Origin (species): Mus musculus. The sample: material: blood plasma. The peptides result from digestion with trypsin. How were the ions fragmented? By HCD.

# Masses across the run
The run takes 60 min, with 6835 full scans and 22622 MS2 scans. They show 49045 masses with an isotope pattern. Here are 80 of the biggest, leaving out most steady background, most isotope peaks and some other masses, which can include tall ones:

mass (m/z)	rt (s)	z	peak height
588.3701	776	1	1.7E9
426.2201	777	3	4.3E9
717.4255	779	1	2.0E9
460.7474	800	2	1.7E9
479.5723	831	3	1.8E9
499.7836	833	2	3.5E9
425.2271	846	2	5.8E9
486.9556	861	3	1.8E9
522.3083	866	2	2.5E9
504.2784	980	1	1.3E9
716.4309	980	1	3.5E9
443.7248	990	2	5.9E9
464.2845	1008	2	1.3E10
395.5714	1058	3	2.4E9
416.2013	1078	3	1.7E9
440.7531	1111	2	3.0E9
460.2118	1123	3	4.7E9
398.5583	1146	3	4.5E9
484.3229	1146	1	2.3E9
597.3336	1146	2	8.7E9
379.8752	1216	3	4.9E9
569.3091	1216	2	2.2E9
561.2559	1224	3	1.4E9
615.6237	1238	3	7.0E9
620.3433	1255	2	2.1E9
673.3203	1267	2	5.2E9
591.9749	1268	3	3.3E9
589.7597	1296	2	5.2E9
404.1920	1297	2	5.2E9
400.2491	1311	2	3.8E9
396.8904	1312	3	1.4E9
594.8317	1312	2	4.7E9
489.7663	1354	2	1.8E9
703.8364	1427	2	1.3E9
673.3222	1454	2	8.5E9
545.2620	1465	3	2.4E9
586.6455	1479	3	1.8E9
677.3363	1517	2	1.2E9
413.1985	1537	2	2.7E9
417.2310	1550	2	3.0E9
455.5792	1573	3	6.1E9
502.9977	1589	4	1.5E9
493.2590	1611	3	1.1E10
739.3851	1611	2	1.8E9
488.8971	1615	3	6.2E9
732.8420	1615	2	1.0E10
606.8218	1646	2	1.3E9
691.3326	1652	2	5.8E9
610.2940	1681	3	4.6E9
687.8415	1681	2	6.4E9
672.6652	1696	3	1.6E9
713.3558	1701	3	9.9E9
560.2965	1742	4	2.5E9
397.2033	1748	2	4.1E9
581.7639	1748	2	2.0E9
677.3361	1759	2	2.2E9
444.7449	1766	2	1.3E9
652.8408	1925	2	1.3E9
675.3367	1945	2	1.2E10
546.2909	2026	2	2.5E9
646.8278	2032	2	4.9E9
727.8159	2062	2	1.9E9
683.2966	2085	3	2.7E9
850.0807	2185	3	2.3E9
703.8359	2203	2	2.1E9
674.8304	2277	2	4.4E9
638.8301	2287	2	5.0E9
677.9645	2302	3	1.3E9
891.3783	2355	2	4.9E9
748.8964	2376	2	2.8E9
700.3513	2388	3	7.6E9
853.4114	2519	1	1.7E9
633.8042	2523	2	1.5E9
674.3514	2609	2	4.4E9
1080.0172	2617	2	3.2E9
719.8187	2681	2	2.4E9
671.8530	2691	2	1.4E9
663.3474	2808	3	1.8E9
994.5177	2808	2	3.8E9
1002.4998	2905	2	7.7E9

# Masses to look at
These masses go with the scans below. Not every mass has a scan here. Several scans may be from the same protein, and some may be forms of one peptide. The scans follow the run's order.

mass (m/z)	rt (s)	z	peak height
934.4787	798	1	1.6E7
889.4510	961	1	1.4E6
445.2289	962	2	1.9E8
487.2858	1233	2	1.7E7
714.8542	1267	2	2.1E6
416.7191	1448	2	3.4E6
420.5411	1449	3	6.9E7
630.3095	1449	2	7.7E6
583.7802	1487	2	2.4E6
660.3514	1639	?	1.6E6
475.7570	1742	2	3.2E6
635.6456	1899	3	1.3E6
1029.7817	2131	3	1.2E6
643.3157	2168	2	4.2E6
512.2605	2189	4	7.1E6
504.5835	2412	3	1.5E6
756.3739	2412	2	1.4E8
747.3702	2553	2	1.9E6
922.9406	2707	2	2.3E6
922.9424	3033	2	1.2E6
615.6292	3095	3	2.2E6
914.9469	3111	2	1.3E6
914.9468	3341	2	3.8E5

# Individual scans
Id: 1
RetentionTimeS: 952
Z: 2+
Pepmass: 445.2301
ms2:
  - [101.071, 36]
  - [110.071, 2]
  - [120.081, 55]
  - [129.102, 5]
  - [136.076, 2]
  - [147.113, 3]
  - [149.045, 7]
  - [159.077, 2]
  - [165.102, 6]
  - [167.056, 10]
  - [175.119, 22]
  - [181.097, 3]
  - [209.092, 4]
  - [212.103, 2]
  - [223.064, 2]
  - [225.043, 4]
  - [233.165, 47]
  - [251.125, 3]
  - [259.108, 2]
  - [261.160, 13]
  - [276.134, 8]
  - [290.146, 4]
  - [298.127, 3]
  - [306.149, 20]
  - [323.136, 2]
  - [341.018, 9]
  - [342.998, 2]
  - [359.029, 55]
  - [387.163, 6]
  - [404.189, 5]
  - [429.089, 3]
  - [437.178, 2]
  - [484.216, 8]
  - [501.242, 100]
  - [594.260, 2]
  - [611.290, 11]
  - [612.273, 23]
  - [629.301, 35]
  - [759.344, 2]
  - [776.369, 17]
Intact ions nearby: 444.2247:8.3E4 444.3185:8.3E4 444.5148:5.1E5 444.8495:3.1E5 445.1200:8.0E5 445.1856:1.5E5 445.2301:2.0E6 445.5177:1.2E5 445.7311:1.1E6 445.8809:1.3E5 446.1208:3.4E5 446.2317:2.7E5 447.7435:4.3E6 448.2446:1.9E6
Peptide candidates: {"LFQPNDR": "99%"}
Fragment annotation:
175.119 → y1
290.146 → y2
404.189 → y3
501.242 → y4
251.125 → y4(2+)
629.301 → y5
776.369 → y6
261.160 → b2
387.163 → y3-NH3
484.216 → y4-NH3
611.290 → y5-H2O
612.273 → y5-NH3
306.149 → y5-H2O(2+)
759.344 → y6-NH3
233.165 → a2
212.103 → int(PN)
276.134 → int(FQ)
101.071 → immonium Q
120.081 → immonium F

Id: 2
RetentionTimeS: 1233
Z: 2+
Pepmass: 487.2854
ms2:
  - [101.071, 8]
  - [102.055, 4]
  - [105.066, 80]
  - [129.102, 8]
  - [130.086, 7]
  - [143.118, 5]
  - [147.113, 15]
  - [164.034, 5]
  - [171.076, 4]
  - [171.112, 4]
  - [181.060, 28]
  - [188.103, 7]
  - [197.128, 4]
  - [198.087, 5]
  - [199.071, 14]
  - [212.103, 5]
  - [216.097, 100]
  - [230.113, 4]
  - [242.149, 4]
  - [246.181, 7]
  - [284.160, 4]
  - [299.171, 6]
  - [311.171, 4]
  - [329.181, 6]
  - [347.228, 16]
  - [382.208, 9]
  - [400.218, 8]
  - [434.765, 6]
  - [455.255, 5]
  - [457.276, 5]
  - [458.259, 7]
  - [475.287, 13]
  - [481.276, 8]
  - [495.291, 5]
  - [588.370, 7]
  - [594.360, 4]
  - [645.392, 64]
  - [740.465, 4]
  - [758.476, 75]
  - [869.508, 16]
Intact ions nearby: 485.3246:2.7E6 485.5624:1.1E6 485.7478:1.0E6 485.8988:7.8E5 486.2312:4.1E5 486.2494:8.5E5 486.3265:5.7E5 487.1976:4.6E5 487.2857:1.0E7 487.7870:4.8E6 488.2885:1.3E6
Peptide candidates: {"SQLGIQTVK": "99%"}
Fragment annotation:
147.113 → y1
246.181 → y2
347.228 → y3
475.287 → y4
588.370 → y5
645.392 → y6
758.476 → y7
216.097 → b2
329.181 → b3
129.102 → y1-H2O
130.086 → y1-NH3
457.276 → y4-H2O
458.259 → y4-NH3
740.465 → y7-H2O
869.508 → y8-NH3
434.765 → y8-H2O(2+)
198.087 → b2-H2O
199.071 → b2-NH3
311.171 → b3-H2O
481.276 → b5-H2O
188.103 → a2
143.118 → int(LG-CO)
171.112 → int(LG)
212.103 → int(QT-H2O)
230.113 → int(QT)
242.149 → int(QL)
299.171 → int(QLG)
400.218 → int(GIQT)
101.071 → immonium Q

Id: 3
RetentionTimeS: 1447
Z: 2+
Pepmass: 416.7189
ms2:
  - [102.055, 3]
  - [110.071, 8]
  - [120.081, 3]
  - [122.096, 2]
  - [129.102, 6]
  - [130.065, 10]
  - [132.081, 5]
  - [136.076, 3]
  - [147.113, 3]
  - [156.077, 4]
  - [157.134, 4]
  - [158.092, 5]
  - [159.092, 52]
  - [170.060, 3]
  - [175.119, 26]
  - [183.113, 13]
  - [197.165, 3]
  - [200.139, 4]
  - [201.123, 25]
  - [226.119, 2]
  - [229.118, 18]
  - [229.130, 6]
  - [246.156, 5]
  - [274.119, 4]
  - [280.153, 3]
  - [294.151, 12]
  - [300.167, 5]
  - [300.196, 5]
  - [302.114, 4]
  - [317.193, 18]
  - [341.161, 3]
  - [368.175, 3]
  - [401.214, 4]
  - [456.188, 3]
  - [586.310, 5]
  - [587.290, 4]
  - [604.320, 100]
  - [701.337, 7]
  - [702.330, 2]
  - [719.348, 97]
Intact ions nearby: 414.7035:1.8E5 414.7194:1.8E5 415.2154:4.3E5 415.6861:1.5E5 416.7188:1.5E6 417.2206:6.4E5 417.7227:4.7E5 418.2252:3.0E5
Peptide candidates: {"IDWTAAR": "95%"}
Fragment annotation:
175.119 → y1
246.156 → y2
317.193 → y3
604.320 → y5
719.348 → y6
229.118 → b2
158.092 → y1-NH3
229.130 → y2-NH3
300.167 → y3-NH3
401.214 → y4-NH3
586.310 → y5-H2O
294.151 → y5-NH3(2+)
701.337 → y6-H2O
201.123 → a2
274.119 → int(DW-CO)
302.114 → int(DW)
159.092 → immonium W

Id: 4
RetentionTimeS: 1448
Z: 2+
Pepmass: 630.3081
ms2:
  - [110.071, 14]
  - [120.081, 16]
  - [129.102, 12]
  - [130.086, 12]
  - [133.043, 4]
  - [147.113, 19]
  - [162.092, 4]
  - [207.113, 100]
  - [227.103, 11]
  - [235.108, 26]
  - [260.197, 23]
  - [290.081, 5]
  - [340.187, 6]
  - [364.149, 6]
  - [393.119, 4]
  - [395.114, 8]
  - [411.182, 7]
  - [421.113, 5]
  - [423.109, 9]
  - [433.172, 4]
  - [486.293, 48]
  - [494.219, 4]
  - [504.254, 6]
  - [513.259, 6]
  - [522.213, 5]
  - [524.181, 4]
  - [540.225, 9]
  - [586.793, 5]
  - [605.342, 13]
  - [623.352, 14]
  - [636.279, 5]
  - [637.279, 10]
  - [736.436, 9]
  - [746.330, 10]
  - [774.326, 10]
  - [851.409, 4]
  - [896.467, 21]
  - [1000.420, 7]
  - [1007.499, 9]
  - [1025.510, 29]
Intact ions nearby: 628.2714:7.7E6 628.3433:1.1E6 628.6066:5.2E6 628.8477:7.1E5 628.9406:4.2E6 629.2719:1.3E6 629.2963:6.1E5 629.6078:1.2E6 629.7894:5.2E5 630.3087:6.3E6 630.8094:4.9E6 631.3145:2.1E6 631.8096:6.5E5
Peptide candidates: {"SFEC(+57.02)LHPEIK": "99%"}
Fragment annotation:
147.113 → y1
260.197 → y2
486.293 → y4
623.352 → y5
736.436 → y6
896.467 → y7
1025.510 → y8
513.259 → y8(2+)
586.793 → y9(2+)
235.108 → b2
364.149 → b3
524.181 → b4
774.326 → b6
1000.420 → b8
129.102 → y1-H2O
130.086 → y1-NH3
605.342 → y5-H2O
1007.499 → y8-H2O
504.254 → y8-H2O(2+)
207.113 → a2
746.330 → a6
227.103 → int(PE)
290.081 → int(EC(+57.02))
340.187 → int(PEI)
411.182 → int(C(+57.02)LH)
540.225 → int(EC(+57.02)LH)
110.071 → immonium H
120.081 → immonium F
133.043 → immonium C(cam)

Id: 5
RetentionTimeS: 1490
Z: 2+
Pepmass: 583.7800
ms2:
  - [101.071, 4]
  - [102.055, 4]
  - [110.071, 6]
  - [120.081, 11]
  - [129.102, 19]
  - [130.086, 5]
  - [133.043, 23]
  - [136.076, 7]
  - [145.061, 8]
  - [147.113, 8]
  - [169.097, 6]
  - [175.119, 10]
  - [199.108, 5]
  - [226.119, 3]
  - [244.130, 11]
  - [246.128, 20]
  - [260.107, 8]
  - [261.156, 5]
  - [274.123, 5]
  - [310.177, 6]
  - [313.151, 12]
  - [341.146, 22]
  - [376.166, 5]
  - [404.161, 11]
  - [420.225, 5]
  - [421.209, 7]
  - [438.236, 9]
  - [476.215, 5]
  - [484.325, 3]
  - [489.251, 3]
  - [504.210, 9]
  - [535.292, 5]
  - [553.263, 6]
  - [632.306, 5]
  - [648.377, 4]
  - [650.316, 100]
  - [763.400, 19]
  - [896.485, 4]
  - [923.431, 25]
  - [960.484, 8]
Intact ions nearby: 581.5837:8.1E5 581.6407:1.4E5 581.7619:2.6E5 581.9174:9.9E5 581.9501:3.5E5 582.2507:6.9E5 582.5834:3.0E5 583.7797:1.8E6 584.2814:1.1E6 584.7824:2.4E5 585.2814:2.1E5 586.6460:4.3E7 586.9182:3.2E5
Peptide candidates: {"SGVC(+57.02)IPDQYK": "99%"}
Fragment annotation:
147.113 → y1
310.177 → y2
438.236 → y3
553.263 → y4
650.316 → y5
763.400 → y6
923.431 → y7
145.061 → b2
244.130 → b3
404.161 → b4
129.102 → y1-H2O
130.086 → y1-NH3
420.225 → y3-H2O
421.209 → y3-NH3
632.306 → y5-H2O
226.119 → b3-H2O
376.166 → a4
246.128 → int(C(+57.02)I-CO)
260.107 → int(VC(+57.02))
274.123 → int(C(+57.02)I)
341.146 → int(PDQ)
504.210 → int(PDQY)
101.071 → immonium Q
133.043 → immonium C(cam)
136.076 → immonium Y

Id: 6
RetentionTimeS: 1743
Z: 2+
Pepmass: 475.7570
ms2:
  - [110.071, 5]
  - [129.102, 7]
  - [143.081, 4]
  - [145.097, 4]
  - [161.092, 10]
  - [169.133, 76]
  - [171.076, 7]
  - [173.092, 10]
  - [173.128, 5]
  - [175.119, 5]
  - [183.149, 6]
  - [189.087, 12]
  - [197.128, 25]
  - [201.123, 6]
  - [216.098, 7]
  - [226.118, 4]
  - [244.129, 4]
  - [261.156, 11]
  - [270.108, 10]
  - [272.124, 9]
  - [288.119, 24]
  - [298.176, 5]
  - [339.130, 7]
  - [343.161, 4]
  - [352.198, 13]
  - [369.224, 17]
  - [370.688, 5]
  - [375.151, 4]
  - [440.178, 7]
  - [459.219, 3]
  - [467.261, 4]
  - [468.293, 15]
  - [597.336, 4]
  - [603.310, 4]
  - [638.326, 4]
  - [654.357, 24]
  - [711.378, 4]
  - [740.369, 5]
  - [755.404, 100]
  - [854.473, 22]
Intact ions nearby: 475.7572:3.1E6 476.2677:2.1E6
Peptide candidates: unassigned

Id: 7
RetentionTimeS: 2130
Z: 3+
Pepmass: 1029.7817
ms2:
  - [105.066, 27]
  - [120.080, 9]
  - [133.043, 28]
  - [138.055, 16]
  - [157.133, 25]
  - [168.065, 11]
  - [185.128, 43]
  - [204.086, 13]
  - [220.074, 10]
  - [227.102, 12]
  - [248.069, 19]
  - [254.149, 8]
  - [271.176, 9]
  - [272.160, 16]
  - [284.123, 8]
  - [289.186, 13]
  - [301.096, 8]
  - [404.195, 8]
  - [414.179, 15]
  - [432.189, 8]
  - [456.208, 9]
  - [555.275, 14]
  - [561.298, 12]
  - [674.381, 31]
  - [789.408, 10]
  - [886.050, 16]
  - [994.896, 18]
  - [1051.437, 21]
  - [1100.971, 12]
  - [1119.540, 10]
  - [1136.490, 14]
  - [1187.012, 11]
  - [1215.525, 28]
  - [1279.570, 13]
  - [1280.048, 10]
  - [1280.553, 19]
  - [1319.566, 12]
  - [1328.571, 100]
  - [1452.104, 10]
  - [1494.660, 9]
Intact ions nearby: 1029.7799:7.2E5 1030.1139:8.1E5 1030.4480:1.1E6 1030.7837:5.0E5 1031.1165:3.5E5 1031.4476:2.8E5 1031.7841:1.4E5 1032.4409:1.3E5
Peptide candidates: {"LASC(+57.02)PEGTAVLSC(+57.02)SC(+57.02)GSAC(+57.02)GSWDIREEK": "99%"}
Fragment annotation:
561.298 → y4
674.381 → y5
789.408 → y6
1119.540 → y9
1279.570 → y10
1494.660 → y13
994.896 → y17(2+)
1051.437 → y18(2+)
1100.971 → y19(2+)
1136.490 → y20(2+)
1187.012 → y21(2+)
1215.525 → y22(2+)
1280.048 → y23(2+)
1328.571 → y24(2+)
1452.104 → y26(2+)
185.128 → b2
272.160 → b3
432.189 → b4
1319.566 → y24-H2O(2+)
254.149 → b3-H2O
414.179 → b4-H2O
157.133 → a2
404.195 → a4
220.074 → int(SC(+57.02)-CO)
227.102 → int(PE)
248.069 → int(SC(+57.02))
284.123 → int(PEG)
456.208 → int(PEGTA)
555.275 → int(PEGTAV)
133.043 → immonium C(cam)
1280.553 → y23(2+)+i

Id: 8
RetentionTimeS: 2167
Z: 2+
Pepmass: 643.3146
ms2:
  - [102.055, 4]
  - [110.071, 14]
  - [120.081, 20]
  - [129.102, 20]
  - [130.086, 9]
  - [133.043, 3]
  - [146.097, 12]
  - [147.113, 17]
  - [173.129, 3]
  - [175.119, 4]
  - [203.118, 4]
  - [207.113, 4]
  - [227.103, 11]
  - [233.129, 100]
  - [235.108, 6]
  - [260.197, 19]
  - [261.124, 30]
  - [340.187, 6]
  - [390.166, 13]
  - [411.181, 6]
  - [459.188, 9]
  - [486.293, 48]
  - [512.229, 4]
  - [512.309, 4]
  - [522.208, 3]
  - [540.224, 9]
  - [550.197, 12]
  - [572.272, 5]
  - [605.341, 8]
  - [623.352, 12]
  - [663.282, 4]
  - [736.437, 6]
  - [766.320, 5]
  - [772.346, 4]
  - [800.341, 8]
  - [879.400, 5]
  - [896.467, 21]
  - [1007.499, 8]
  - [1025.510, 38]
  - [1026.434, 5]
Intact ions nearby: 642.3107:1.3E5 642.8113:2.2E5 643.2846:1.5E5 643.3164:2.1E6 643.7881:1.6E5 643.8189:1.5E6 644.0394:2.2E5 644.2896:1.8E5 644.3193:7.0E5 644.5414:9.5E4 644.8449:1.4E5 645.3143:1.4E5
Compared with scan 4, the neutral mass is about 26.01 Da heavier. Shared peaks include scan 4's y1, y2, y4, y5, y6, y7 and y8. Moved by the same mass: that scan's b2 to 261.124, b3 to 390.166, b4 to 550.197, b6 to 800.341, b8 to 1026.434.
Peptide candidates: {"(+26.02)-SFEC(+57.02)LHPEIK": "80%"}
Fragment annotation:
147.113 → y1
260.197 → y2
486.293 → y4
623.352 → y5
736.437 → y6
896.467 → y7
1025.510 → y8
261.124 → b2
390.166 → b3
550.197 → b4
663.282 → b5
800.341 → b6
1026.434 → b8
129.102 → y1-H2O
130.086 → y1-NH3
605.341 → y5-H2O
1007.499 → y8-H2O
233.129 → a2
772.346 → a6
227.103 → int(PE)
340.187 → int(PEI)
411.181 → int(C(+57.02)LH)
540.224 → int(EC(+57.02)LH)
102.055 → immonium E
110.071 → immonium H
120.081 → immonium F
133.043 → immonium C(cam)

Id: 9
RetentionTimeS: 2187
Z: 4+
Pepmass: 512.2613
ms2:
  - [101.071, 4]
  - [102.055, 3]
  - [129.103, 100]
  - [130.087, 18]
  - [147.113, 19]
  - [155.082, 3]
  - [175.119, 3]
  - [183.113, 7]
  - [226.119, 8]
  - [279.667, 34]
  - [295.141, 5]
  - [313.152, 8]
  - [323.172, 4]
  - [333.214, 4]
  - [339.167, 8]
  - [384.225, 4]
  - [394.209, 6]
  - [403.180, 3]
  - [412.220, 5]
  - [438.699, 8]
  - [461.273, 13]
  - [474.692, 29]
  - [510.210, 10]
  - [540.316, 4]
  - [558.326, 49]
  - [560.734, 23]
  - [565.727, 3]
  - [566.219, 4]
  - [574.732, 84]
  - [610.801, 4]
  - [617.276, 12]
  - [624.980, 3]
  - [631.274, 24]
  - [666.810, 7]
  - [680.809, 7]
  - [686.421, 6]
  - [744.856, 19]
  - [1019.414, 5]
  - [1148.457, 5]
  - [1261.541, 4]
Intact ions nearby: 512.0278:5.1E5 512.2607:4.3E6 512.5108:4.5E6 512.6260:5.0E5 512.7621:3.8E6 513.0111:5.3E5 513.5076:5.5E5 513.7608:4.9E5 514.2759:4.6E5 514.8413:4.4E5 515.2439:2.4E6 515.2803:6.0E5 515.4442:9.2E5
Peptide candidates: {"QVQLQQSGPELVKPGASVK and an iron(III) ion in place of three protons (+52.911 Da), position not fixed by the fragments": "40%"}
Fragment annotation:
147.113 → y1
333.214 → y3
461.273 → y5
558.326 → y6
279.667 → y6(2+)
686.421 → y7
1148.457 → b10
1261.541 → b11
744.856 → b13(2+)
129.103 → y1-H2O
130.087 → y1-NH3
540.316 → y6-H2O
339.167 → b3-NH3
101.071 → a1
226.119 → int(PGA)
313.152 → int(PGAS)
412.220 → int(PGASV)

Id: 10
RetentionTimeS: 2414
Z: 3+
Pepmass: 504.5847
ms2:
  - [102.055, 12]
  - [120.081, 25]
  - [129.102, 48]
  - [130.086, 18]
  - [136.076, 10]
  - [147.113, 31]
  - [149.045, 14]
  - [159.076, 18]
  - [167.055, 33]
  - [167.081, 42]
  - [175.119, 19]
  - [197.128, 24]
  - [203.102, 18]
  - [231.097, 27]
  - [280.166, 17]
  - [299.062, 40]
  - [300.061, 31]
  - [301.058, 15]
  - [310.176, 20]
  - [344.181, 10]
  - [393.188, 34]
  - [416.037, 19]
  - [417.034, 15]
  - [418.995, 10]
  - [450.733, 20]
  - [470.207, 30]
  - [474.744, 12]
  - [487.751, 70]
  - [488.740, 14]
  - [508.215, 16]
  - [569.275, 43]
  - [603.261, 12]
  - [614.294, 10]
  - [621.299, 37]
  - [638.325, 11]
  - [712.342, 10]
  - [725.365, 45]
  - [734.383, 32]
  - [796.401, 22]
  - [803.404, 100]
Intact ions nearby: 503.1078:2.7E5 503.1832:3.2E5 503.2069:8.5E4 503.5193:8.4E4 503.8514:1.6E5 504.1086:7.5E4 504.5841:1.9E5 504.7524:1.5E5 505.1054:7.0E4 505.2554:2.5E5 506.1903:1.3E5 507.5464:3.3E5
Peptide candidates: {"TELSN(+0.98)GLAGVVC(+57.02)YK": "95%"}
Fragment annotation:
147.113 → y1
310.176 → y2
470.207 → y3
569.275 → y4
725.365 → y6
796.401 → y7
231.097 → b2
344.181 → b3
603.261 → b6
129.102 → y1-H2O
130.086 → y1-NH3
203.102 → a2
102.055 → immonium E
136.076 → immonium Y

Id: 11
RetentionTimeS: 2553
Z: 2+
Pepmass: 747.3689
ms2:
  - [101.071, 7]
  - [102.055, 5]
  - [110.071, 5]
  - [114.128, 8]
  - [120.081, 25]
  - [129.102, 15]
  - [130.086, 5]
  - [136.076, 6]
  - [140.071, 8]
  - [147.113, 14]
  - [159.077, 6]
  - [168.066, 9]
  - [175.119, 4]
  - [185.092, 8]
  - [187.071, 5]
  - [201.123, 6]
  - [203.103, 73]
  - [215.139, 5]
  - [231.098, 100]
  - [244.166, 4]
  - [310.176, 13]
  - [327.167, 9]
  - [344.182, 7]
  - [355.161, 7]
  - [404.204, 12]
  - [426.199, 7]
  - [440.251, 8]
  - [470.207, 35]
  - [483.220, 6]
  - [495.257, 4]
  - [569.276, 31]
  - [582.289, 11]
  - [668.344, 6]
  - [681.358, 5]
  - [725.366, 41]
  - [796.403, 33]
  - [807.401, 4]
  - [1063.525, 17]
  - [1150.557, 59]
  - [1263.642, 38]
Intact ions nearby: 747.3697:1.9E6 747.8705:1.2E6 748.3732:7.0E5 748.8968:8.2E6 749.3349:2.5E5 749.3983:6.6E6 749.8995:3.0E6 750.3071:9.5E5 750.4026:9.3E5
Compared with scan 10, the neutral mass is about 18.01 Da lighter. Shared peaks include scan 10's b2, b3, y1, y2, y3, y4, y6 and y7.
Peptide candidates: {"TELSN(-17.03)GLAGVVC(+57.02)YK": "70%"}
Fragment annotation:
147.113 → y1
310.176 → y2
470.207 → y3
569.276 → y4
668.344 → y5
725.366 → y6
796.403 → y7
1063.525 → y10
1150.557 → y11
1263.642 → y12
231.098 → b2
344.182 → b3
129.102 → y1-H2O
130.086 → y1-NH3
203.103 → a2
201.123 → int(LS)
355.161 → int(LSN(-17.03)G)
102.055 → immonium E
136.076 → immonium Y

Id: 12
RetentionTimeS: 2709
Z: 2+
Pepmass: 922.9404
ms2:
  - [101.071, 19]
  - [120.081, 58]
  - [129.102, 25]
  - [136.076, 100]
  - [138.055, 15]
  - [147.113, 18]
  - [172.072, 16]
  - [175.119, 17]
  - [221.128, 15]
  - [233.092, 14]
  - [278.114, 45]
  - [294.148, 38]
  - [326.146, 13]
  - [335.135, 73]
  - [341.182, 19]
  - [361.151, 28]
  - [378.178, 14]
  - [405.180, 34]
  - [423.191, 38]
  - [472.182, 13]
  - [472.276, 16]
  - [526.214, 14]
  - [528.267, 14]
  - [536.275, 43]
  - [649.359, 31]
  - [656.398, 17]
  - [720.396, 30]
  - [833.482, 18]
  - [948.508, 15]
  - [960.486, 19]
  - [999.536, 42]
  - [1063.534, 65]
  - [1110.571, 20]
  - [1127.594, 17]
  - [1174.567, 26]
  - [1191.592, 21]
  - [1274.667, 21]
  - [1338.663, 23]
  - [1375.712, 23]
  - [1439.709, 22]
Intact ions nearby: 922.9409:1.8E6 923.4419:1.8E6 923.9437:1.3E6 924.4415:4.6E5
Peptide candidates: {"YNGATFQN(+0.98)DIALIEM(+15.99)K": "99%"}
Fragment annotation:
147.113 → y1
294.148 → y2
423.191 → y3
536.275 → y4
649.359 → y5
720.396 → y6
833.482 → y7
948.508 → y8
1063.534 → y9
1191.592 → y10
1338.663 → y11
1439.709 → y12
278.114 → b2
335.135 → b3
129.102 → y1-H2O
405.180 → y3-H2O
472.276 → y4-CH4SO
656.398 → y6-CH4SO
999.536 → y9-CH4SO
1127.594 → y10-CH4SO
1174.567 → y10-NH3
1274.667 → y11-CH4SO
1375.712 → y12-CH4SO
172.072 → int(NG)
101.071 → immonium Q
120.081 → immonium F
136.076 → immonium Y

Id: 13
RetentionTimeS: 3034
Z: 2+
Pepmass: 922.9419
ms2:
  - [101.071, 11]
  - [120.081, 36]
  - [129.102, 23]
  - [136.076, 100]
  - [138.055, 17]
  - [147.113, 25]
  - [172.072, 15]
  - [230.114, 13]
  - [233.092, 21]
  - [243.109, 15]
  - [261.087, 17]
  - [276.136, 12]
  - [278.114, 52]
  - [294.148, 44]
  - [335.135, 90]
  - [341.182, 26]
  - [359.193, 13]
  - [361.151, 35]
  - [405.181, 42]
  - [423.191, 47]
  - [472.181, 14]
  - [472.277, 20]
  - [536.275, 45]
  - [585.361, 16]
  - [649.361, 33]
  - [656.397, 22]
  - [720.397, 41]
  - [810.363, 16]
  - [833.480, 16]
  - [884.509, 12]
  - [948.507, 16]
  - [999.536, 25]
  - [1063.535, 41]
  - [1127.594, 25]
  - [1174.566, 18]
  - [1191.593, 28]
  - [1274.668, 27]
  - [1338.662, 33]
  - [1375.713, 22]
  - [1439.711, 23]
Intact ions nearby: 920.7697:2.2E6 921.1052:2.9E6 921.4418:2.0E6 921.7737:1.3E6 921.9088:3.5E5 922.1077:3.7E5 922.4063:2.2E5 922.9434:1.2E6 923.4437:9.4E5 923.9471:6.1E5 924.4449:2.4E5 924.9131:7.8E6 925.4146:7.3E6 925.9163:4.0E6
Same precursor as scan 12, but 5 min later. The peaks in common include that scan's y5, y6, y7, y8, y9, y10, y11 and y12.
Peptide candidates: {"YNGATFQN(+0.98)DIALIEM(+15.99)K": "99%"}
Fragment annotation:
147.113 → y1
294.148 → y2
423.191 → y3
536.275 → y4
649.361 → y5
720.397 → y6
833.480 → y7
948.507 → y8
1063.535 → y9
1191.593 → y10
1338.662 → y11
1439.711 → y12
278.114 → b2
335.135 → b3
129.102 → y1-H2O
276.136 → y2-H2O
359.193 → y3-CH4SO
405.181 → y3-H2O
472.277 → y4-CH4SO
585.361 → y5-CH4SO
656.397 → y6-CH4SO
884.509 → y8-CH4SO
999.536 → y9-CH4SO
1127.594 → y10-CH4SO
1174.566 → y10-NH3
1274.668 → y11-CH4SO
1375.713 → y12-CH4SO
261.087 → b2-NH3
172.072 → int(NG)
230.114 → int(GAT)
243.109 → int(NGA)
101.071 → immonium Q
120.081 → immonium F
136.076 → immonium Y

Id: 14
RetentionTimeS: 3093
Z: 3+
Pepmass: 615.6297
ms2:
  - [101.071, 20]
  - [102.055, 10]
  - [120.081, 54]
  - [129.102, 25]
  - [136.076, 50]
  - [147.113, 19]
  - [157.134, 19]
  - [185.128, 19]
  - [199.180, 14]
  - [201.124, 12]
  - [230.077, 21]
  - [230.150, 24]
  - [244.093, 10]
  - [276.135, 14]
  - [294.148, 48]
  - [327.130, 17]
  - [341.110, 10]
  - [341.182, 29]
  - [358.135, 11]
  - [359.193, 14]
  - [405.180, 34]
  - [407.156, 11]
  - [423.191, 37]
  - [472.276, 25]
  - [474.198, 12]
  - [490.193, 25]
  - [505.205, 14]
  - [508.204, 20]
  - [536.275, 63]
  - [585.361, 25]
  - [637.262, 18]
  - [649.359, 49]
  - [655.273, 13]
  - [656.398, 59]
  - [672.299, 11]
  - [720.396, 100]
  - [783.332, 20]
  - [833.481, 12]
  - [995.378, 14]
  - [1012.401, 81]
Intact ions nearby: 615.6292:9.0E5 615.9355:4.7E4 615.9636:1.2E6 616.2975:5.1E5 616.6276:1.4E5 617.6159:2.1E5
Same neutral mass as scan 12, in a different charge state, but 6 min later. A modification may sit on another residue here, which would move the fragments between the two sites. Shared peaks include that scan's y1, y2, y3, y4, y5, y6 and y7.
Peptide candidates: {"YN(+0.98)GATFQNDIALIEM(+15.99)K": "98%"}
Fragment annotation:
147.113 → y1
294.148 → y2
423.191 → y3
536.275 → y4
649.359 → y5
720.396 → y6
833.481 → y7
407.156 → b4
508.204 → b5
655.273 → b6
783.332 → b7
1012.401 → b9
129.102 → y1-H2O
230.150 → y2-CH4SO
276.135 → y2-H2O
359.193 → y3-CH4SO
405.180 → y3-H2O
472.276 → y4-CH4SO
585.361 → y5-CH4SO
656.398 → y6-CH4SO
490.193 → b5-H2O
637.262 → b6-H2O
995.378 → b9-NH3
157.134 → int(IA-CO)
185.128 → int(IA)
230.077 → int(ND)
244.093 → int(N(+0.98)GA)
358.135 → int(QND)
505.205 → int(FQND)
101.071 → immonium Q
102.055 → immonium E
120.081 → immonium F
136.076 → immonium Y

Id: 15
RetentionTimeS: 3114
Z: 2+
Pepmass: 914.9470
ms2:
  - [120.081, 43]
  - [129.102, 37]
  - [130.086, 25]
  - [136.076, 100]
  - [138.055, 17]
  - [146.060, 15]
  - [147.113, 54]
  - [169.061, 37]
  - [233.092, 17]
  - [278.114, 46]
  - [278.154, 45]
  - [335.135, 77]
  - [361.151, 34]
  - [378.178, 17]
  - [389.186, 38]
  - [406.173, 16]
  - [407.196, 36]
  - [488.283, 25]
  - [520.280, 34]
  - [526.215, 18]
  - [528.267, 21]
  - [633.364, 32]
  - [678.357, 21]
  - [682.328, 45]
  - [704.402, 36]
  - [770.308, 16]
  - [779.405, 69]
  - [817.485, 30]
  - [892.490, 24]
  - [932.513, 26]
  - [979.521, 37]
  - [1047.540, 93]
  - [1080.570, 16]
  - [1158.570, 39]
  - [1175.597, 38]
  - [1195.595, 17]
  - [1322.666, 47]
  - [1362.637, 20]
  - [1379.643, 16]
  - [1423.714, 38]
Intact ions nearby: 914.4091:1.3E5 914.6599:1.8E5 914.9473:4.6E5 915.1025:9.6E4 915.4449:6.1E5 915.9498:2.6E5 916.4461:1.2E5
Compared with scan 12, the neutral mass is about 15.99 Da lighter. The peaks in common include scan 12's b2, b3 and y1. Moved by the same mass: that scan's y2 to 278.154, y3 to 407.196, y4 to 520.280, y5 to 633.364, y6 to 704.402.
Peptide candidates: {"YNGATFQN(+0.98)DIALIEMK": "99%"}
Fragment annotation:
147.113 → y1
278.154 → y2
407.196 → y3
520.280 → y4
633.364 → y5
704.402 → y6
817.485 → y7
932.513 → y8
1047.540 → y9
1175.597 → y10
1322.666 → y11
1423.714 → y12
278.114 → b2
335.135 → b3
406.173 → b4
129.102 → y1-H2O
130.086 → y1-NH3
389.186 → y3-H2O
1158.570 → y10-NH3
378.178 → a4
120.081 → immonium F
136.076 → immonium Y

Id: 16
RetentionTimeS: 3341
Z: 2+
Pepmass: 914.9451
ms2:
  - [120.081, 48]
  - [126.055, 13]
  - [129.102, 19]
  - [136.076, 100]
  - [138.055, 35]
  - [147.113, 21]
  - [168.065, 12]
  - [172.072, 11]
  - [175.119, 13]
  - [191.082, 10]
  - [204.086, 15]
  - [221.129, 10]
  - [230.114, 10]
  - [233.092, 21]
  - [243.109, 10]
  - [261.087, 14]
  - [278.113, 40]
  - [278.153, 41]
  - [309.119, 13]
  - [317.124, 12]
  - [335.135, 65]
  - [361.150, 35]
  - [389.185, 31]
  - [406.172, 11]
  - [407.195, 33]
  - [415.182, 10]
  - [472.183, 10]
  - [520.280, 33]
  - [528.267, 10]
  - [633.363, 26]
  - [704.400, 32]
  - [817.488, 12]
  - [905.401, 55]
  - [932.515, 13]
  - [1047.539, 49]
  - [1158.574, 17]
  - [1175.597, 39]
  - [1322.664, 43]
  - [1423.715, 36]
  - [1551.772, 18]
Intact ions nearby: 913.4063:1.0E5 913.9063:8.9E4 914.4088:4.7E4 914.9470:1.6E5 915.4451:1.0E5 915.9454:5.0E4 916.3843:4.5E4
Same precursor as scan 15, but 4 min later. The peaks in common include scan 15's y5, y6, y7, y8, y9, y10, y11 and y12.
Peptide candidates: {"YNGATFQN(+0.98)DIALIEMK": "99%"}
Fragment annotation:
147.113 → y1
278.153 → y2
407.195 → y3
520.280 → y4
633.363 → y5
704.400 → y6
817.488 → y7
932.515 → y8
1047.539 → y9
1175.597 → y10
1322.664 → y11
1423.715 → y12
1551.772 → y14
278.113 → b2
335.135 → b3
406.172 → b4
129.102 → y1-H2O
389.185 → y3-H2O
1158.574 → y10-NH3
261.087 → b2-NH3
317.124 → b3-H2O
172.072 → int(NG)
230.114 → int(GAT)
243.109 → int(NGA)
415.182 → int(N(+0.98)DIA)
120.081 → immonium F
136.076 → immonium Y

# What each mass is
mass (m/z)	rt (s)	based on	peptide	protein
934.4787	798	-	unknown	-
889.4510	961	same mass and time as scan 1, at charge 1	LFQPNDR	Cfi
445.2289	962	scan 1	LFQPNDR	Cfi
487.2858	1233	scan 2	SQLGIQTVK	Cfi
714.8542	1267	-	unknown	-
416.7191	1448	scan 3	IDWTAAR	Retn
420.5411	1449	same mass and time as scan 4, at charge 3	SFEC(+57.02)LHPEIK	Cfi
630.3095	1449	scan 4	SFEC(+57.02)LHPEIK	Cfi
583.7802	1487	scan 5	SGVC(+57.02)IPDQYK	Cfi
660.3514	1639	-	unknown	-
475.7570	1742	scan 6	unknown	-
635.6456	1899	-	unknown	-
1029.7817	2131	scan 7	LASC(+57.02)PEGTAVLSC(+57.02)SC(+57.02)GSAC(+57.02)GSWDIREEK	Retn
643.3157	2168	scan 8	(+26.02)-SFEC(+57.02)LHPEIK (uncertain)	Cfi, if the peptide is right
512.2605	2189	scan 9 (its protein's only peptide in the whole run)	QVQLQQSGPELVKPGASVK with an iron(III) ion in place of three protons (+52.911 Da) (unlocalised) (only a guess)	a variant or close relative of Ighv1-69, if the peptide is right (rests on one peptide)
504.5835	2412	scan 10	TELSN(+0.98)GLAGVVC(+57.02)YK	Cfi
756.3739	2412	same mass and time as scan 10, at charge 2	TELSN(+0.98)GLAGVVC(+57.02)YK	Cfi
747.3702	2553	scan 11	TELSN(-17.03)GLAGVVC(+57.02)YK (uncertain)	Cfi, if the peptide is right
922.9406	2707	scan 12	YNGATFQN(+0.98)DIALIEM(+15.99)K	Cfi
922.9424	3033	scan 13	YNGATFQN(+0.98)DIALIEM(+15.99)K	Cfi
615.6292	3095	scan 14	YN(+0.98)GATFQNDIALIEM(+15.99)K	Cfi
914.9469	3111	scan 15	YNGATFQN(+0.98)DIALIEMK	Cfi
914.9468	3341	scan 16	YNGATFQN(+0.98)DIALIEMK	Cfi

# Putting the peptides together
- Scans 1, 2, 4, 5, 10, 12, 13, 14, 15 and 16: 6 peptides of Complement factor I (Cfi, Q61129). These scans cover residues 93-102, 208-221, 273-282, 425-433, 441-456 and 480-486 of its 603 residues. Scans 8 and 11 may belong here too.
- Scans 3 and 7: 2 peptides of Resistin (Retn, Q99P87). These scans cover residues 64-91 and 100-106 of its 114 residues.